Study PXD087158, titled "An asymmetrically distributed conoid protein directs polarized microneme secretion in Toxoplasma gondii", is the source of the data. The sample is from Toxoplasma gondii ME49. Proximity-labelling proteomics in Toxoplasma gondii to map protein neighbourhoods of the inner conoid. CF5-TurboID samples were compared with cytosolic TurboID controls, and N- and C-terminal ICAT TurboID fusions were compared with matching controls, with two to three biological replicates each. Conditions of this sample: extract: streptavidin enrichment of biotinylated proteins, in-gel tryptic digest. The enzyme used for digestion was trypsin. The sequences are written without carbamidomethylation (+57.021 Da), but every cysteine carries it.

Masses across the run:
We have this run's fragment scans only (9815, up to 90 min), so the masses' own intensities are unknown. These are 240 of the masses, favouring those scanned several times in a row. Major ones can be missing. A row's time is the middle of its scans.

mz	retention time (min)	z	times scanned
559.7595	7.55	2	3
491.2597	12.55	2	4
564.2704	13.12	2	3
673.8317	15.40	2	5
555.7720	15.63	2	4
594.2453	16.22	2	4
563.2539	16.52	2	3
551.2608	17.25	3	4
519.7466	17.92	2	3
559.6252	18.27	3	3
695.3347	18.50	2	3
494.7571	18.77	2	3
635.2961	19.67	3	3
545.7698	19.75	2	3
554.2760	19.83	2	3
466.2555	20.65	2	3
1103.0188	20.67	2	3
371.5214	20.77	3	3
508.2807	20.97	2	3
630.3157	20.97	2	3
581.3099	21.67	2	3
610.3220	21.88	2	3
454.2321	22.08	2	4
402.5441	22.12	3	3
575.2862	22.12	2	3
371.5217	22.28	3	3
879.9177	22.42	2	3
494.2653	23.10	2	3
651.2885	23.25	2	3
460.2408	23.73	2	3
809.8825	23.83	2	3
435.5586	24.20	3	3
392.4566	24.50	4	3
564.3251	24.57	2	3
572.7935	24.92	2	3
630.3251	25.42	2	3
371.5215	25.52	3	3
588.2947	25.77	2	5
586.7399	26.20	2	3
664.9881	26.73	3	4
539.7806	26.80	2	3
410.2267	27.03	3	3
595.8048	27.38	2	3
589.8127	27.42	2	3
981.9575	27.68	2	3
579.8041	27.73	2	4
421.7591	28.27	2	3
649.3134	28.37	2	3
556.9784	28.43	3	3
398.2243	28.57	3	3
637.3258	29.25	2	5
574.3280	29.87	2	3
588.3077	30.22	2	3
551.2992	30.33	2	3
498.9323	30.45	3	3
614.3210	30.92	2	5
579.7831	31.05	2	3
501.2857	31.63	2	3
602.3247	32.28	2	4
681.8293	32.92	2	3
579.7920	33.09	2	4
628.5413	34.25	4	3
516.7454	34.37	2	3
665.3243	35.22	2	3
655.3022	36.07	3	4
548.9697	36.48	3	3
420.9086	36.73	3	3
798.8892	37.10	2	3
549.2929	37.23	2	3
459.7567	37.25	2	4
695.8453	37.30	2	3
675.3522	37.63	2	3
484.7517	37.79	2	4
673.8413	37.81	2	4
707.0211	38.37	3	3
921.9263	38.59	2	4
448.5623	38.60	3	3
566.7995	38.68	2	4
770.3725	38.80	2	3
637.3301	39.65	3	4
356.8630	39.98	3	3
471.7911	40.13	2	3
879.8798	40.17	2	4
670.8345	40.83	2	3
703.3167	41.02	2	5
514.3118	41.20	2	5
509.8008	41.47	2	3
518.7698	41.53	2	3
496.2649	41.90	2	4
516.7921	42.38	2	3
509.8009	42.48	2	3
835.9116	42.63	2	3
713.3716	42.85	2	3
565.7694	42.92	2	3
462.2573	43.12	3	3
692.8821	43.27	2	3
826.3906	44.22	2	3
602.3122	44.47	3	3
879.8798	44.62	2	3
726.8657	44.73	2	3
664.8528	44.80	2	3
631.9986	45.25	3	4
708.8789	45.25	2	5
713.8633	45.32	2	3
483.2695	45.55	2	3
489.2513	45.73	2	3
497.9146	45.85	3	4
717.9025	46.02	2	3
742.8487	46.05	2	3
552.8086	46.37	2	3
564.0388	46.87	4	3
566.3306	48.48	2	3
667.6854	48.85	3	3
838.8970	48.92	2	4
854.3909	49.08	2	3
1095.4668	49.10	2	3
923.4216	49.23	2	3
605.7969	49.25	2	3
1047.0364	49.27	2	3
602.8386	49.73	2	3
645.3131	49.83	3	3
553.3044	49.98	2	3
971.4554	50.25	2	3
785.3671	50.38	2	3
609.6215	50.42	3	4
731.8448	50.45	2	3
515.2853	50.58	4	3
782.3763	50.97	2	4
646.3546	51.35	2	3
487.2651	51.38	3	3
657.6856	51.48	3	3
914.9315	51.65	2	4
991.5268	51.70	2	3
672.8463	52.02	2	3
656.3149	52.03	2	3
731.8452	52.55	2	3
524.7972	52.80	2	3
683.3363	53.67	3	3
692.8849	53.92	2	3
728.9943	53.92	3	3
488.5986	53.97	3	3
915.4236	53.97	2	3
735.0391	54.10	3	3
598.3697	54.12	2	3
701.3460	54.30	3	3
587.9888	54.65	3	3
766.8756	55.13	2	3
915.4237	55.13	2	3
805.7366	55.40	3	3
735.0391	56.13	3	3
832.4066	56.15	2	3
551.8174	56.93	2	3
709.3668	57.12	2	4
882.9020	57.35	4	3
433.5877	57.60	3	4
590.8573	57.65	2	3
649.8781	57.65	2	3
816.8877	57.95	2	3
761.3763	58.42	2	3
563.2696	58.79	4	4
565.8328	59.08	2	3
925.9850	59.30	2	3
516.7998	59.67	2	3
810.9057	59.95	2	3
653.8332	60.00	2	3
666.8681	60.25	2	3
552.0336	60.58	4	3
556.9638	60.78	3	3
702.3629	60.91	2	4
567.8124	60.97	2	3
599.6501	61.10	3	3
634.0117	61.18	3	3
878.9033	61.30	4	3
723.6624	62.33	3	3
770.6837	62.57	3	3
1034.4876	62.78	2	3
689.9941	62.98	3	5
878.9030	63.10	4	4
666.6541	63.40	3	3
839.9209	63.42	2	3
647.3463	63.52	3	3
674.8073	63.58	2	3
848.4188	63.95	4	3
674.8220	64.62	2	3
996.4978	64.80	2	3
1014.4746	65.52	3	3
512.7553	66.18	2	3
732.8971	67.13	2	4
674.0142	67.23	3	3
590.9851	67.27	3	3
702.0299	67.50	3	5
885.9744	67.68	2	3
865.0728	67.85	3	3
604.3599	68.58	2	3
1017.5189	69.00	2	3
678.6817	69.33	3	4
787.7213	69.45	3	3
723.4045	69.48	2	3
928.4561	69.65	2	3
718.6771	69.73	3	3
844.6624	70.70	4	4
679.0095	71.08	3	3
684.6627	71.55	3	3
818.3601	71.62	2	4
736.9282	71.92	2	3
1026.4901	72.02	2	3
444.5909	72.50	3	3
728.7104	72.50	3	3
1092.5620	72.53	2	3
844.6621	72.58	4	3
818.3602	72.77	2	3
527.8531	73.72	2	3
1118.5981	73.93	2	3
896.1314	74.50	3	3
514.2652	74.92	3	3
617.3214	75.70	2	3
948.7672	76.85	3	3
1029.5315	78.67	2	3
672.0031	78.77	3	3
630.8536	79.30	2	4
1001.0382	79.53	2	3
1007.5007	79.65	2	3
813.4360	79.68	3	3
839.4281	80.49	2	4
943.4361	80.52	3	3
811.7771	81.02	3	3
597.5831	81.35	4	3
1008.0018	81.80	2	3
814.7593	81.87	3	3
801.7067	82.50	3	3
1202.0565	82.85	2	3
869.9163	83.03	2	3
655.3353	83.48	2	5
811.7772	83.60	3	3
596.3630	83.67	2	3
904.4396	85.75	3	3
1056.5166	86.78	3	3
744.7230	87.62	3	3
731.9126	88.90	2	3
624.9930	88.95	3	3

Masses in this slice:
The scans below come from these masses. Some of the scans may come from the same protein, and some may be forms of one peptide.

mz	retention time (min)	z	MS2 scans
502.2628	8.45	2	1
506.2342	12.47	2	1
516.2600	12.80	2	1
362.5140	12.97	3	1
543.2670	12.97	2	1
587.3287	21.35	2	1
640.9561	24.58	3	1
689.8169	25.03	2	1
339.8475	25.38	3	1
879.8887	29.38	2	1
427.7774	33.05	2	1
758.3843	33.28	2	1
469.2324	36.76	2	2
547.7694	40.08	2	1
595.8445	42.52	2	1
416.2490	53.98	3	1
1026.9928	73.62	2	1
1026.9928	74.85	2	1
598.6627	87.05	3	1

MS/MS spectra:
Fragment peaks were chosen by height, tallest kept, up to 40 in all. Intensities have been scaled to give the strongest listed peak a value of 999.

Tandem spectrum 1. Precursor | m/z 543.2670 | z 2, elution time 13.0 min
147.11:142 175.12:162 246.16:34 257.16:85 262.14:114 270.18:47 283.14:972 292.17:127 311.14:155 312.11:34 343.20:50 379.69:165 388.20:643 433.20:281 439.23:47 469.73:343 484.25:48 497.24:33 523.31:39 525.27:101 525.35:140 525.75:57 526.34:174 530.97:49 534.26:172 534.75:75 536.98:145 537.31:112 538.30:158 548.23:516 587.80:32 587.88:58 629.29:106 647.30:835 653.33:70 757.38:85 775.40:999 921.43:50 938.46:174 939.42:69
Peak annotations: 147.11 = y1 +K, 262.14 = y2 +D, 433.20 = y4 +GN, 548.23 = y5 +D, 647.30 = y6 +V, 775.40 = y7 +K, 388.20 = y7^2+, 938.46 = y8 +Y, 469.73 = y8^2+, 311.14 = b2 +FY, 439.23 = b3 +K, 538.30 = b4 +V, 653.33 = b5 +D, 939.42 = b8 +GND, 629.29 = y6-18, 757.38 = y7-18, 379.69 = y7-17^2+, 921.43 = y8-17, 283.14 = a2, 534.26 = precursor-18^2+, 534.75 = precursor-17^2+, 292.17 = int(YK), 343.20 = int(KVD)
Possible identities:
1. FYKVDGNDK, probability 99%

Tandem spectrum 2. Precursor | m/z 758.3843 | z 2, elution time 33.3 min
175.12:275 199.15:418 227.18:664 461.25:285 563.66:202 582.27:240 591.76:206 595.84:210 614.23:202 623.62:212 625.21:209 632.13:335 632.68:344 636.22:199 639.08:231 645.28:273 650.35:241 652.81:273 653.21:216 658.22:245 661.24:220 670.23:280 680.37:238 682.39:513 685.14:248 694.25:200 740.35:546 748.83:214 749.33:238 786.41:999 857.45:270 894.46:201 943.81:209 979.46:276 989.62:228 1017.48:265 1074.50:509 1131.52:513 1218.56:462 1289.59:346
Peak annotations: 175.12 = y1 +R, 461.25 = y4 +SAQ, 786.41 = y7 +PLD, 857.45 = y8 +A, 1017.48 = y9 +C, 1074.50 = y10 +G, 1131.52 = y11 +G, 1218.56 = y12 +S, 1289.59 = y13 +A, 227.18 = b2 +LL
Possible identities:
1. LLASGGCAPLDSAQR, probability 99%

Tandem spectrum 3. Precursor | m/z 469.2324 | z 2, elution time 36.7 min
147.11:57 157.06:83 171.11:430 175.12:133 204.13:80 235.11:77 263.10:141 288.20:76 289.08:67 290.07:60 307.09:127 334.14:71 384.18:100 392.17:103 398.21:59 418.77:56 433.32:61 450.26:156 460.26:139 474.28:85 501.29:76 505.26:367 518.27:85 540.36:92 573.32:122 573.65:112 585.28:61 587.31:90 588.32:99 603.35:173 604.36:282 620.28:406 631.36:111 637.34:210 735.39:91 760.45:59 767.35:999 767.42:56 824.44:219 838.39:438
Peak annotations: 175.12 = y1 +R, 392.17 = y3 +CG, 505.26 = y4 +L, 620.28 = y5 +D, 767.35 = y6 +F, 384.18 = y6^2+, 838.39 = y7 +A, 171.11 = b2 +VA, 235.11 = int(FD-28), 263.10 = int(FD), 334.14 = int(AFD)
Possible identities:
1. VAFDLCGR, probability 99%

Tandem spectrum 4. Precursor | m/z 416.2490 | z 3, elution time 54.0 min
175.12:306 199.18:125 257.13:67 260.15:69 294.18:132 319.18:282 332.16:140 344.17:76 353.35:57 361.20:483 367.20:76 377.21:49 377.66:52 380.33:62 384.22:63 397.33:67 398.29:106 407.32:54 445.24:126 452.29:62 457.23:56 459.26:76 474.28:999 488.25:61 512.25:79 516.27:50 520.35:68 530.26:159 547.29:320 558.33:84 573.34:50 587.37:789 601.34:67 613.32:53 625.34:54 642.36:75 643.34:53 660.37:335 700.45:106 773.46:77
Peak annotations: 175.12 = y1 +R, 361.20 = y2 +W, 474.28 = y3 +L, 587.37 = y4 +L, 294.18 = y4^2+, 700.45 = y5 +L, 384.22 = b4, 547.29 = b5 +Y, 660.37 = b6 +L, 773.46 = b7 +L, 344.17 = y2-17, 367.20 = b4-17, 530.26 = b5-17, 642.36 = b6-18, 643.34 = b6-17, 332.16 = int(PAY), 445.24 = int(PAYL), 558.33 = int(PAYLL)
Possible identities:
1. SKPAYLLLWR, probability 99%

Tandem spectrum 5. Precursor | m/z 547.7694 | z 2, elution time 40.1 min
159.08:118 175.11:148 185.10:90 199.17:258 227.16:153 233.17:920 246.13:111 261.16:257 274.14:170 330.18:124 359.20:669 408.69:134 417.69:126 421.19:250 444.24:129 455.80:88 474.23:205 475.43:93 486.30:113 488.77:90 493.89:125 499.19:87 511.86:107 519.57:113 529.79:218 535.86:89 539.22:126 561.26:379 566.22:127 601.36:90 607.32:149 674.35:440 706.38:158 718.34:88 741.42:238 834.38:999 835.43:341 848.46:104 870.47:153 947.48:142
Peak annotations: 359.20 = y3 +PSR, 474.23 = y4 +D, 561.26 = y5 +S, 674.35 = y6 +L, 834.38 = y7 +C, 417.69 = y7^2+, 261.16 = b2 +FL, 421.19 = b3 +C, 233.17 = a2
Possible identities:
1. FLCLSDPSR, probability 99%

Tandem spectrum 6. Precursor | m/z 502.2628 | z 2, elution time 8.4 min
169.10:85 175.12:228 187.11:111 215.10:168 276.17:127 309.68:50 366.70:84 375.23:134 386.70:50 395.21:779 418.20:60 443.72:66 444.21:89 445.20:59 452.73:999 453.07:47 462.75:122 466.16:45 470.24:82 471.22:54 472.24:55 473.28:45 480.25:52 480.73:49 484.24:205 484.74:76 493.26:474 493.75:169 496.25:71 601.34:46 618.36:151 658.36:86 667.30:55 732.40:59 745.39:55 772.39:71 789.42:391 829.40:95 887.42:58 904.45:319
Peak annotations: 175.12 = y1 +R, 276.17 = y2 +T, 375.23 = y3 +V, 618.36 = y5 +DK, 309.68 = y5^2+, 732.40 = y6 +N, 366.70 = y6^2+, 789.42 = y7 +G, 395.21 = y7^2+, 904.45 = y8 +D, 452.73 = y8^2+, 215.10 = b2 +VD, 829.40 = b8, 772.39 = y7-17, 386.70 = y7-17^2+, 887.42 = y8-17, 443.72 = y8-18^2+, 444.21 = y8-17^2+, 187.11 = a2, 493.26 = precursor-18^2+, 493.75 = precursor-17^2+
Possible identities:
1. VDGNDKVTR, probability 99%

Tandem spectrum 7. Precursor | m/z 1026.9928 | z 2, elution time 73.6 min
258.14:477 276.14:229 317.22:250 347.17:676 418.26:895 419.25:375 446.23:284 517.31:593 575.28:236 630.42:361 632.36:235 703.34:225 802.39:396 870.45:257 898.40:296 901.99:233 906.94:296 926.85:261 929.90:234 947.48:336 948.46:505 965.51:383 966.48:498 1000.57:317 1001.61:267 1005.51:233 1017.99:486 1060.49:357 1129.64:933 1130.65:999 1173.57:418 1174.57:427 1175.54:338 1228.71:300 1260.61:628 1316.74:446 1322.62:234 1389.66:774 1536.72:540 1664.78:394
Peak annotations: 347.17 = y3 +GDR, 575.28 = y5 +EV, 703.34 = y6 +Q, 1060.49 = y9 +EEV, 1173.57 = y10 +L, 1260.61 = y11 +S, 258.14 = b3 +TGV, 276.14 = int(GAF)
Possible identities:
1. TGVMGAFQSLEEVQEVGDR as its M+1 isotope, probability 90%

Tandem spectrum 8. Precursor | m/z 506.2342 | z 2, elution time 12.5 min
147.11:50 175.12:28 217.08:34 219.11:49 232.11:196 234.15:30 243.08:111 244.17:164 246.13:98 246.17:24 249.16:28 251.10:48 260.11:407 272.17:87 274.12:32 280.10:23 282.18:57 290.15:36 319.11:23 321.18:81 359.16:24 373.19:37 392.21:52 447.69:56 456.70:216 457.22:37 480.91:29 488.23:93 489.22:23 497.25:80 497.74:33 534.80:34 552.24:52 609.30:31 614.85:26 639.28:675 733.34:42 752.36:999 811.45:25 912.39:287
Peak annotations: 147.11 = y1 +K, 234.15 = y2 +S, 321.18 = y3 +S, 392.21 = y4 +A, 552.24 = y5 +C, 639.28 = y6 +S, 752.36 = y7 +I, 912.39 = y8 +C, 456.70 = y8^2+, 260.11 = b2 +VC, 373.19 = b3 +I, 447.69 = y8-18^2+, 232.11 = a2, 246.13 = int(CI-28), 274.12 = int(CI), 319.11 = int(SCA)
Possible identities:
1. VCISCASSK, probability 99%

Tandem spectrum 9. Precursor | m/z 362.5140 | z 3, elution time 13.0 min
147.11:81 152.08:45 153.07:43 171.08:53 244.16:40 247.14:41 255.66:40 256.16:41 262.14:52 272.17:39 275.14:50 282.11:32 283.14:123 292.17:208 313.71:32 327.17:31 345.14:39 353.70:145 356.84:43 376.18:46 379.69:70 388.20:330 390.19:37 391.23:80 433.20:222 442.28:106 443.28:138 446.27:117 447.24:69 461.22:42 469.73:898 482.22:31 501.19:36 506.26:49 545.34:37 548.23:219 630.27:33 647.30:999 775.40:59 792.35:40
The same neutral mass as scan 1, at another charge and at about the same time. Recurring here: that scan's y1, y2, y4, y5, y6, y7, y7^2+ and y8^2+.
Peak annotations: 147.11 = y1 +K, 262.14 = y2 +D, 376.18 = y3 +N, 433.20 = y4 +G, 548.23 = y5 +D, 647.30 = y6 +V, 775.40 = y7 +K, 388.20 = y7^2+, 469.73 = y8^2+ +Y, 327.17 = b5^2+, 630.27 = y6-17, 379.69 = y7-17^2+, 461.22 = y8-17^2+, 283.14 = a2, 356.84 = precursor-17^3+, 292.17 = int(YK), 391.23 = int(YKV), 506.26 = int(YKVD)
Possible identities:
1. FYKVDGNDK, probability 99%

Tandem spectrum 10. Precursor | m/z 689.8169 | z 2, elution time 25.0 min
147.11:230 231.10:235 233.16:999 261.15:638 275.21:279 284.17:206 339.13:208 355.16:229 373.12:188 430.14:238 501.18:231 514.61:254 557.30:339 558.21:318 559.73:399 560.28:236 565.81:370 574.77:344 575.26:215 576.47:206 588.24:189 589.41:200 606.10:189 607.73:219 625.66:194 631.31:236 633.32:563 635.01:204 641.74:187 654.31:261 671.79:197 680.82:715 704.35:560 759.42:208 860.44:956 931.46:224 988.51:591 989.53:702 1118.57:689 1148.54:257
Peak annotations: 147.11 = y1 +K, 704.35 = y6, 860.44 = y8 +GV, 988.51 = y10 +GA, 1148.54 = y11 +C, 574.77 = y11^2+, 231.10 = b2 +ET, 373.12 = b3-18, 430.14 = b4-18, 501.18 = b5-18, 680.82 = precursor-18^2+
Possible identities:
1. ETCGAGVFMAAHK, probability 99%

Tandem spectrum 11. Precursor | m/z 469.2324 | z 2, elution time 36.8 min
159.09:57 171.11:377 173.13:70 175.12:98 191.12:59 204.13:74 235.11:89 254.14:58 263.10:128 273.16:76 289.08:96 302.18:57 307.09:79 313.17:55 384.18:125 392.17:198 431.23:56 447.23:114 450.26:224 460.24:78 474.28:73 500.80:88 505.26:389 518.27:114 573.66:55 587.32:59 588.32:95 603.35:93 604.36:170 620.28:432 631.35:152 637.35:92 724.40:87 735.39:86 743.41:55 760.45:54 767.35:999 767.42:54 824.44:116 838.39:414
The same precursor as scan 3 and at about the same time. Recurring here: scan 3's b2, y1, y3, y4, y5, y6, y6^2+ and y7.
Peak annotations: 175.12 = y1 +R, 392.17 = y3 +CG, 505.26 = y4 +L, 620.28 = y5 +D, 767.35 = y6 +F, 384.18 = y6^2+, 838.39 = y7 +A, 171.11 = b2 +VA, 235.11 = int(FD-28), 263.10 = int(FD)
Possible identities:
1. VAFDLCGR, probability 99%

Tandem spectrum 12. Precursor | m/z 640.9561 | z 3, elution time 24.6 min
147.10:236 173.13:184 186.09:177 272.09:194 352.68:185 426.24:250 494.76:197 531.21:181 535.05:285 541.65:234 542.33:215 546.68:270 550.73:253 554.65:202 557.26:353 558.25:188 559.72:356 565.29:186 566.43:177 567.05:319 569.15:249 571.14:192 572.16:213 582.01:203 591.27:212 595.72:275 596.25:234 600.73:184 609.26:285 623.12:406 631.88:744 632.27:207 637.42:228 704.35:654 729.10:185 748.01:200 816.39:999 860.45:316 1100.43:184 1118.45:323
Peak annotations: 426.24 = y4, 704.35 = y6 +FM, 352.68 = y6^2+, 860.45 = y8 +GV, 494.76 = y10^2+ +GA, 816.39 = y15^2+, 531.21 = b9^2+, 1118.45 = b10 +G, 559.72 = b10^2+, 609.26 = b11^2+ +V, 1100.43 = b10-18, 600.73 = b11-17^2+
Possible identities:
1. ECPRETCGAGVFMAAHK, probability 90%

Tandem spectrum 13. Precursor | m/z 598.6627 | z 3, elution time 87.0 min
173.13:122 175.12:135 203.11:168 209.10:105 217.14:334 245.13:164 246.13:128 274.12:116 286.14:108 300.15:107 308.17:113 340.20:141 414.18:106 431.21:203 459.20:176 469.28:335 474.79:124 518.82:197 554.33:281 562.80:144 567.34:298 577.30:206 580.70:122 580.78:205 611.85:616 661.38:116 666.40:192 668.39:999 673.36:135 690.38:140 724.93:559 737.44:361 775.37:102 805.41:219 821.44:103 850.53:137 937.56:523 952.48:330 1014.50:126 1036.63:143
Peak annotations: 175.12 = y1 +R, 567.34 = y5, 666.40 = y6 +V, 737.44 = y7 +A, 850.53 = y8 +L, 937.56 = y9 +S, 469.28 = y9^2+, 1036.63 = y10 +V, 518.82 = y10^2+, 554.33 = y11^2+ +A, 611.85 = y12^2+ +D, 668.39 = y13^2+ +L, 724.93 = y14^2+ +L, 459.20 = b5, 431.21 = a5, 209.10 = int(HA), 246.13 = int(CL-28), 274.12 = int(CL), 286.14 = int(DAV), 300.15 = int(LDA), 308.17 = int(AVH)
Possible identities:
1. AGGCLLDAVSLAVHAALR, probability 99%

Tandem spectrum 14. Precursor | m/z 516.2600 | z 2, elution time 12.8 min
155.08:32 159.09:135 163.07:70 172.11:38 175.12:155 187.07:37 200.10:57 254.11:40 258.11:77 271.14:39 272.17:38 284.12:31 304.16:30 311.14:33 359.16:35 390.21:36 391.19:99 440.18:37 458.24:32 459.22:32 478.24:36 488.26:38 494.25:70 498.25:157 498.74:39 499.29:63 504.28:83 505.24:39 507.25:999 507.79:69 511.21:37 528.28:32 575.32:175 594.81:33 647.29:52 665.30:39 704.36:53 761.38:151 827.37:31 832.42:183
Peak annotations: 175.12 = y1 +R, 304.16 = y2 +E, 391.19 = y3 +S, 504.28 = y4 +L, 575.32 = y5 +A, 704.36 = y6 +E, 761.38 = y7 +G, 832.42 = y8 +A, 200.10 = b2 +QA, 271.14 = b3 +A, 254.11 = b3-17, 311.14 = b4-17, 440.18 = b5-17, 511.21 = b6-17, 172.11 = a2, 507.25 = precursor-18^2+, 187.07 = int(GE), 258.11 = int(AGE)
Possible identities:
1. QAAGEALSER, probability 99%

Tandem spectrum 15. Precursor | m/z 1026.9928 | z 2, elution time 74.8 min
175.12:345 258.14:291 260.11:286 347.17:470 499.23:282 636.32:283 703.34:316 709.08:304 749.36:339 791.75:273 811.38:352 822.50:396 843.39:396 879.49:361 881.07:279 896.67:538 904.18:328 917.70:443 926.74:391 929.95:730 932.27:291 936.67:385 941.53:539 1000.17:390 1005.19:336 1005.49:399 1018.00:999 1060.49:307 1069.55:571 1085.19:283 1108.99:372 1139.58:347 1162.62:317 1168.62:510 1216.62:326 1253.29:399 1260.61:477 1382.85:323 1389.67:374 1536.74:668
Peak annotations: 175.12 = y1 +R, 347.17 = y3 +GD, 703.34 = y6 +QEV, 1060.49 = y9 +EEV, 1260.61 = y11 +SL, 258.14 = b3 +TGV, 499.23 = b6-18
Possible identities:
1. TGVMGAFQSLEEVQEVGDR as its M+1 isotope, probability 90%

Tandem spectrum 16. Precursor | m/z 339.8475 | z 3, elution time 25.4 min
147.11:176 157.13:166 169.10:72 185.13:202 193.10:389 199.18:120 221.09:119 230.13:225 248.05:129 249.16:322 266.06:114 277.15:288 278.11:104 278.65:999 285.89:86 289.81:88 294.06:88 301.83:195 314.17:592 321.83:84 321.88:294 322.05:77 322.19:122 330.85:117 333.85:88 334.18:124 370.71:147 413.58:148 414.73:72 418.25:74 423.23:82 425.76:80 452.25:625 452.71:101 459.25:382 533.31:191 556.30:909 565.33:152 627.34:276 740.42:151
Peak annotations: 322.19 = y2 +FR, 459.25 = y3 +H, 230.13 = y3^2+, 556.30 = y4 +P, 278.65 = y4^2+, 627.34 = y5 +A, 314.17 = y5^2+, 740.42 = y6 +L, 370.71 = y6^2+, 452.25 = y7^2+ +Y, 301.83 = y7^3+, 278.11 = b3 +GGY, 157.13 = int(LA-28), 169.10 = int(AP), 185.13 = int(LA), 193.10 = int(GY-28), 221.09 = int(GY), 249.16 = int(YL-28), 277.15 = int(YL), 334.18 = int(GYL)
Possible identities:
1. GGYLAPHFR, probability 99%

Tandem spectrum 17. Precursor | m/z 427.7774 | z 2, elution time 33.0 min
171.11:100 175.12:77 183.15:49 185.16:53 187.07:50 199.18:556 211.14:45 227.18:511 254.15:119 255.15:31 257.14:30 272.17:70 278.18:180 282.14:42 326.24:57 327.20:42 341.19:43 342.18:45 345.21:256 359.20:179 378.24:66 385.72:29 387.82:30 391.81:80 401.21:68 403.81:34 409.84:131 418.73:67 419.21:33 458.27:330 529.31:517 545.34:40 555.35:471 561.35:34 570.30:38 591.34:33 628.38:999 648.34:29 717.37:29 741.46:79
Peak annotations: 175.12 = y1 +R, 272.17 = y2 +P, 359.20 = y3 +S, 458.27 = y4 +V, 529.31 = y5 +A, 628.38 = y6 +V, 741.46 = y7 +L, 227.18 = b2 +LL, 326.24 = b3 +V, 255.15 = y2-17, 341.19 = y3-18, 342.18 = y3-17, 199.18 = a2, 171.11 = int(VA)
Possible identities:
1. LLVAVSPR, probability 99%

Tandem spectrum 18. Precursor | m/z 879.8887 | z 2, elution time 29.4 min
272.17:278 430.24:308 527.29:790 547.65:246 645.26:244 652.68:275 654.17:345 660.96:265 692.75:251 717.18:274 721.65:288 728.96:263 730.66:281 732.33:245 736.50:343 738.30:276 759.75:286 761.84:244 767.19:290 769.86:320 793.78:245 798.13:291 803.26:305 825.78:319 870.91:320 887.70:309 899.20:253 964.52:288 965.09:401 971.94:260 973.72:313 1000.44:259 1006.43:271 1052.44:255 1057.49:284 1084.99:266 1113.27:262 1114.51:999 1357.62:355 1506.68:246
Peak annotations: 272.17 = y2 +PR, 430.24 = y4 +GT, 527.29 = y5 +P, 1057.49 = y10, 1114.51 = y11 +G, 1357.62 = y13 +GW, 645.26 = b6, 769.86 = y15-18^2+
Possible identities:
1. DSQAGWGGESQEPGTPR, probability 90%

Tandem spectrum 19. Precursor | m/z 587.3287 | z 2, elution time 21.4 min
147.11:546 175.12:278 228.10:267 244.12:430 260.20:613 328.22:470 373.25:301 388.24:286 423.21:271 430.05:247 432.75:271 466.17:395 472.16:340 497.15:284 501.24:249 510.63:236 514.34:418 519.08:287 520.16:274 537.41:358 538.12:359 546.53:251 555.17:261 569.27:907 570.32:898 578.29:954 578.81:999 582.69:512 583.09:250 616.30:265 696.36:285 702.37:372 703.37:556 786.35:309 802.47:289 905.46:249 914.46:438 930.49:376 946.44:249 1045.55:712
Peak annotations: 260.20 = y2 +LK, 802.47 = y7, 1045.55 = y9 +DQ, 914.46 = b8, 569.27 = b5-17, 578.81 = precursor-17^2+
Possible identities:
1. KDQVDSLQLK, probability 90%

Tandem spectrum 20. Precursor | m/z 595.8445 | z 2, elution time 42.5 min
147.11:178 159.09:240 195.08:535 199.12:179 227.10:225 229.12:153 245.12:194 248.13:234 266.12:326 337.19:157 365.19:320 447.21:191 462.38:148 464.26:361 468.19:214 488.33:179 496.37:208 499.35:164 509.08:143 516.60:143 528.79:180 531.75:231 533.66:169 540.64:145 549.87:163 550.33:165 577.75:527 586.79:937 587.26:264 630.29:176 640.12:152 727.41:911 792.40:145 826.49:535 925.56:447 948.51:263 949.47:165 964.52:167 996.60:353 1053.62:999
Peak annotations: 826.49 = y7, 925.56 = y8 +V, 996.60 = y9 +A, 1053.62 = y10 +G, 266.12 = b3 +HGA, 365.19 = b4 +V, 464.26 = b5 +V, 159.09 = imm(W)
Possible identities:
1. HGAVVPGLWVR, probability 99%

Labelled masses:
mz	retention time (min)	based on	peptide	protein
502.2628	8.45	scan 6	VDGNDKVTR	RPS27A
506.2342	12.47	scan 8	VCISCASSK	Transmembrane protein (A0A125YUL0)
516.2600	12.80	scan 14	QAAGEALSER	Uncharacterized protein (S8FBB5)
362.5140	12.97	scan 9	FYKVDGNDK	RPS27A
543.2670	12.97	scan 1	FYKVDGNDK	RPS27A
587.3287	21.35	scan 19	KDQVDSLQLK	Transmembrane protein (A0A125YUL0)
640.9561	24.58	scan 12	ECPRETCGAGVFMAAHK	RPS27A
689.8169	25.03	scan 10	ETCGAGVFMAAHK	RPS27A
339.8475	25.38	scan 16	GGYLAPHFR	Uncharacterized protein (S8FBB5)
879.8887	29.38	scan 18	DSQAGWGGESQEPGTPR	Uncharacterized protein (S8FBB5)
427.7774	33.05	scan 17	LLVAVSPR	Ribosomal RNA-processing protein 42 (S8F984)
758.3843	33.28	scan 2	LLASGGCAPLDSAQR	Uncharacterized protein (S8FBB5)
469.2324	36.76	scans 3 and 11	VAFDLCGR	Uncharacterized protein (S8FBB5)
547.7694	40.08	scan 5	FLCLSDPSR	Uncharacterized protein (S8FBB5)
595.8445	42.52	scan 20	HGAVVPGLWVR	Uncharacterized protein (S8FBB5)
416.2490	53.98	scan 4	SKPAYLLLWR	Uncharacterized protein (S8FBB5)
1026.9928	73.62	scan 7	TGVMGAFQSLEEVQEVGDR as its M+1 isotope	Acetyl-CoA carboxylase ACC1 (A0A7J6KFZ0)
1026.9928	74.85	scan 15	TGVMGAFQSLEEVQEVGDR as its M+1 isotope	Acetyl-CoA carboxylase ACC1 (A0A7J6KFZ0)
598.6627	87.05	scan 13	AGGCLLDAVSLAVHAALR	Ribosomal RNA-processing protein 42 (S8F984)

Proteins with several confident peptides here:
- Scans 1, 6, 9, 10 and 12: 4 peptides of Ribosomal-ubiquitin protein RPS27A (RPS27A, A0A125YIT7). These scans cover residues 105-116 and 120-136 of its 154 residues.
- Scans 2, 3, 4, 5, 11, 14, 16, 18 and 20: 8 peptides of Uncharacterized protein (TGME49_223080, S8FBB5). These scans cover residues 865-873, 882-890, 983-1009, 1145-1152, 1497-1507, 2563-2572 and 2882-2896 of its 2909 residues.
- Scans 8 and 19: 2 peptides of Transmembrane protein (TGME49_238100, A0A125YUL0). These scans cover residues 127-135 and 163-172 of its 240 residues.
- Scans 13 and 17: 2 peptides of Ribosomal RNA-processing protein 42 (TGME49_202750, S8F984). These scans cover residues 190-207 and 279-286 of its 350 residues.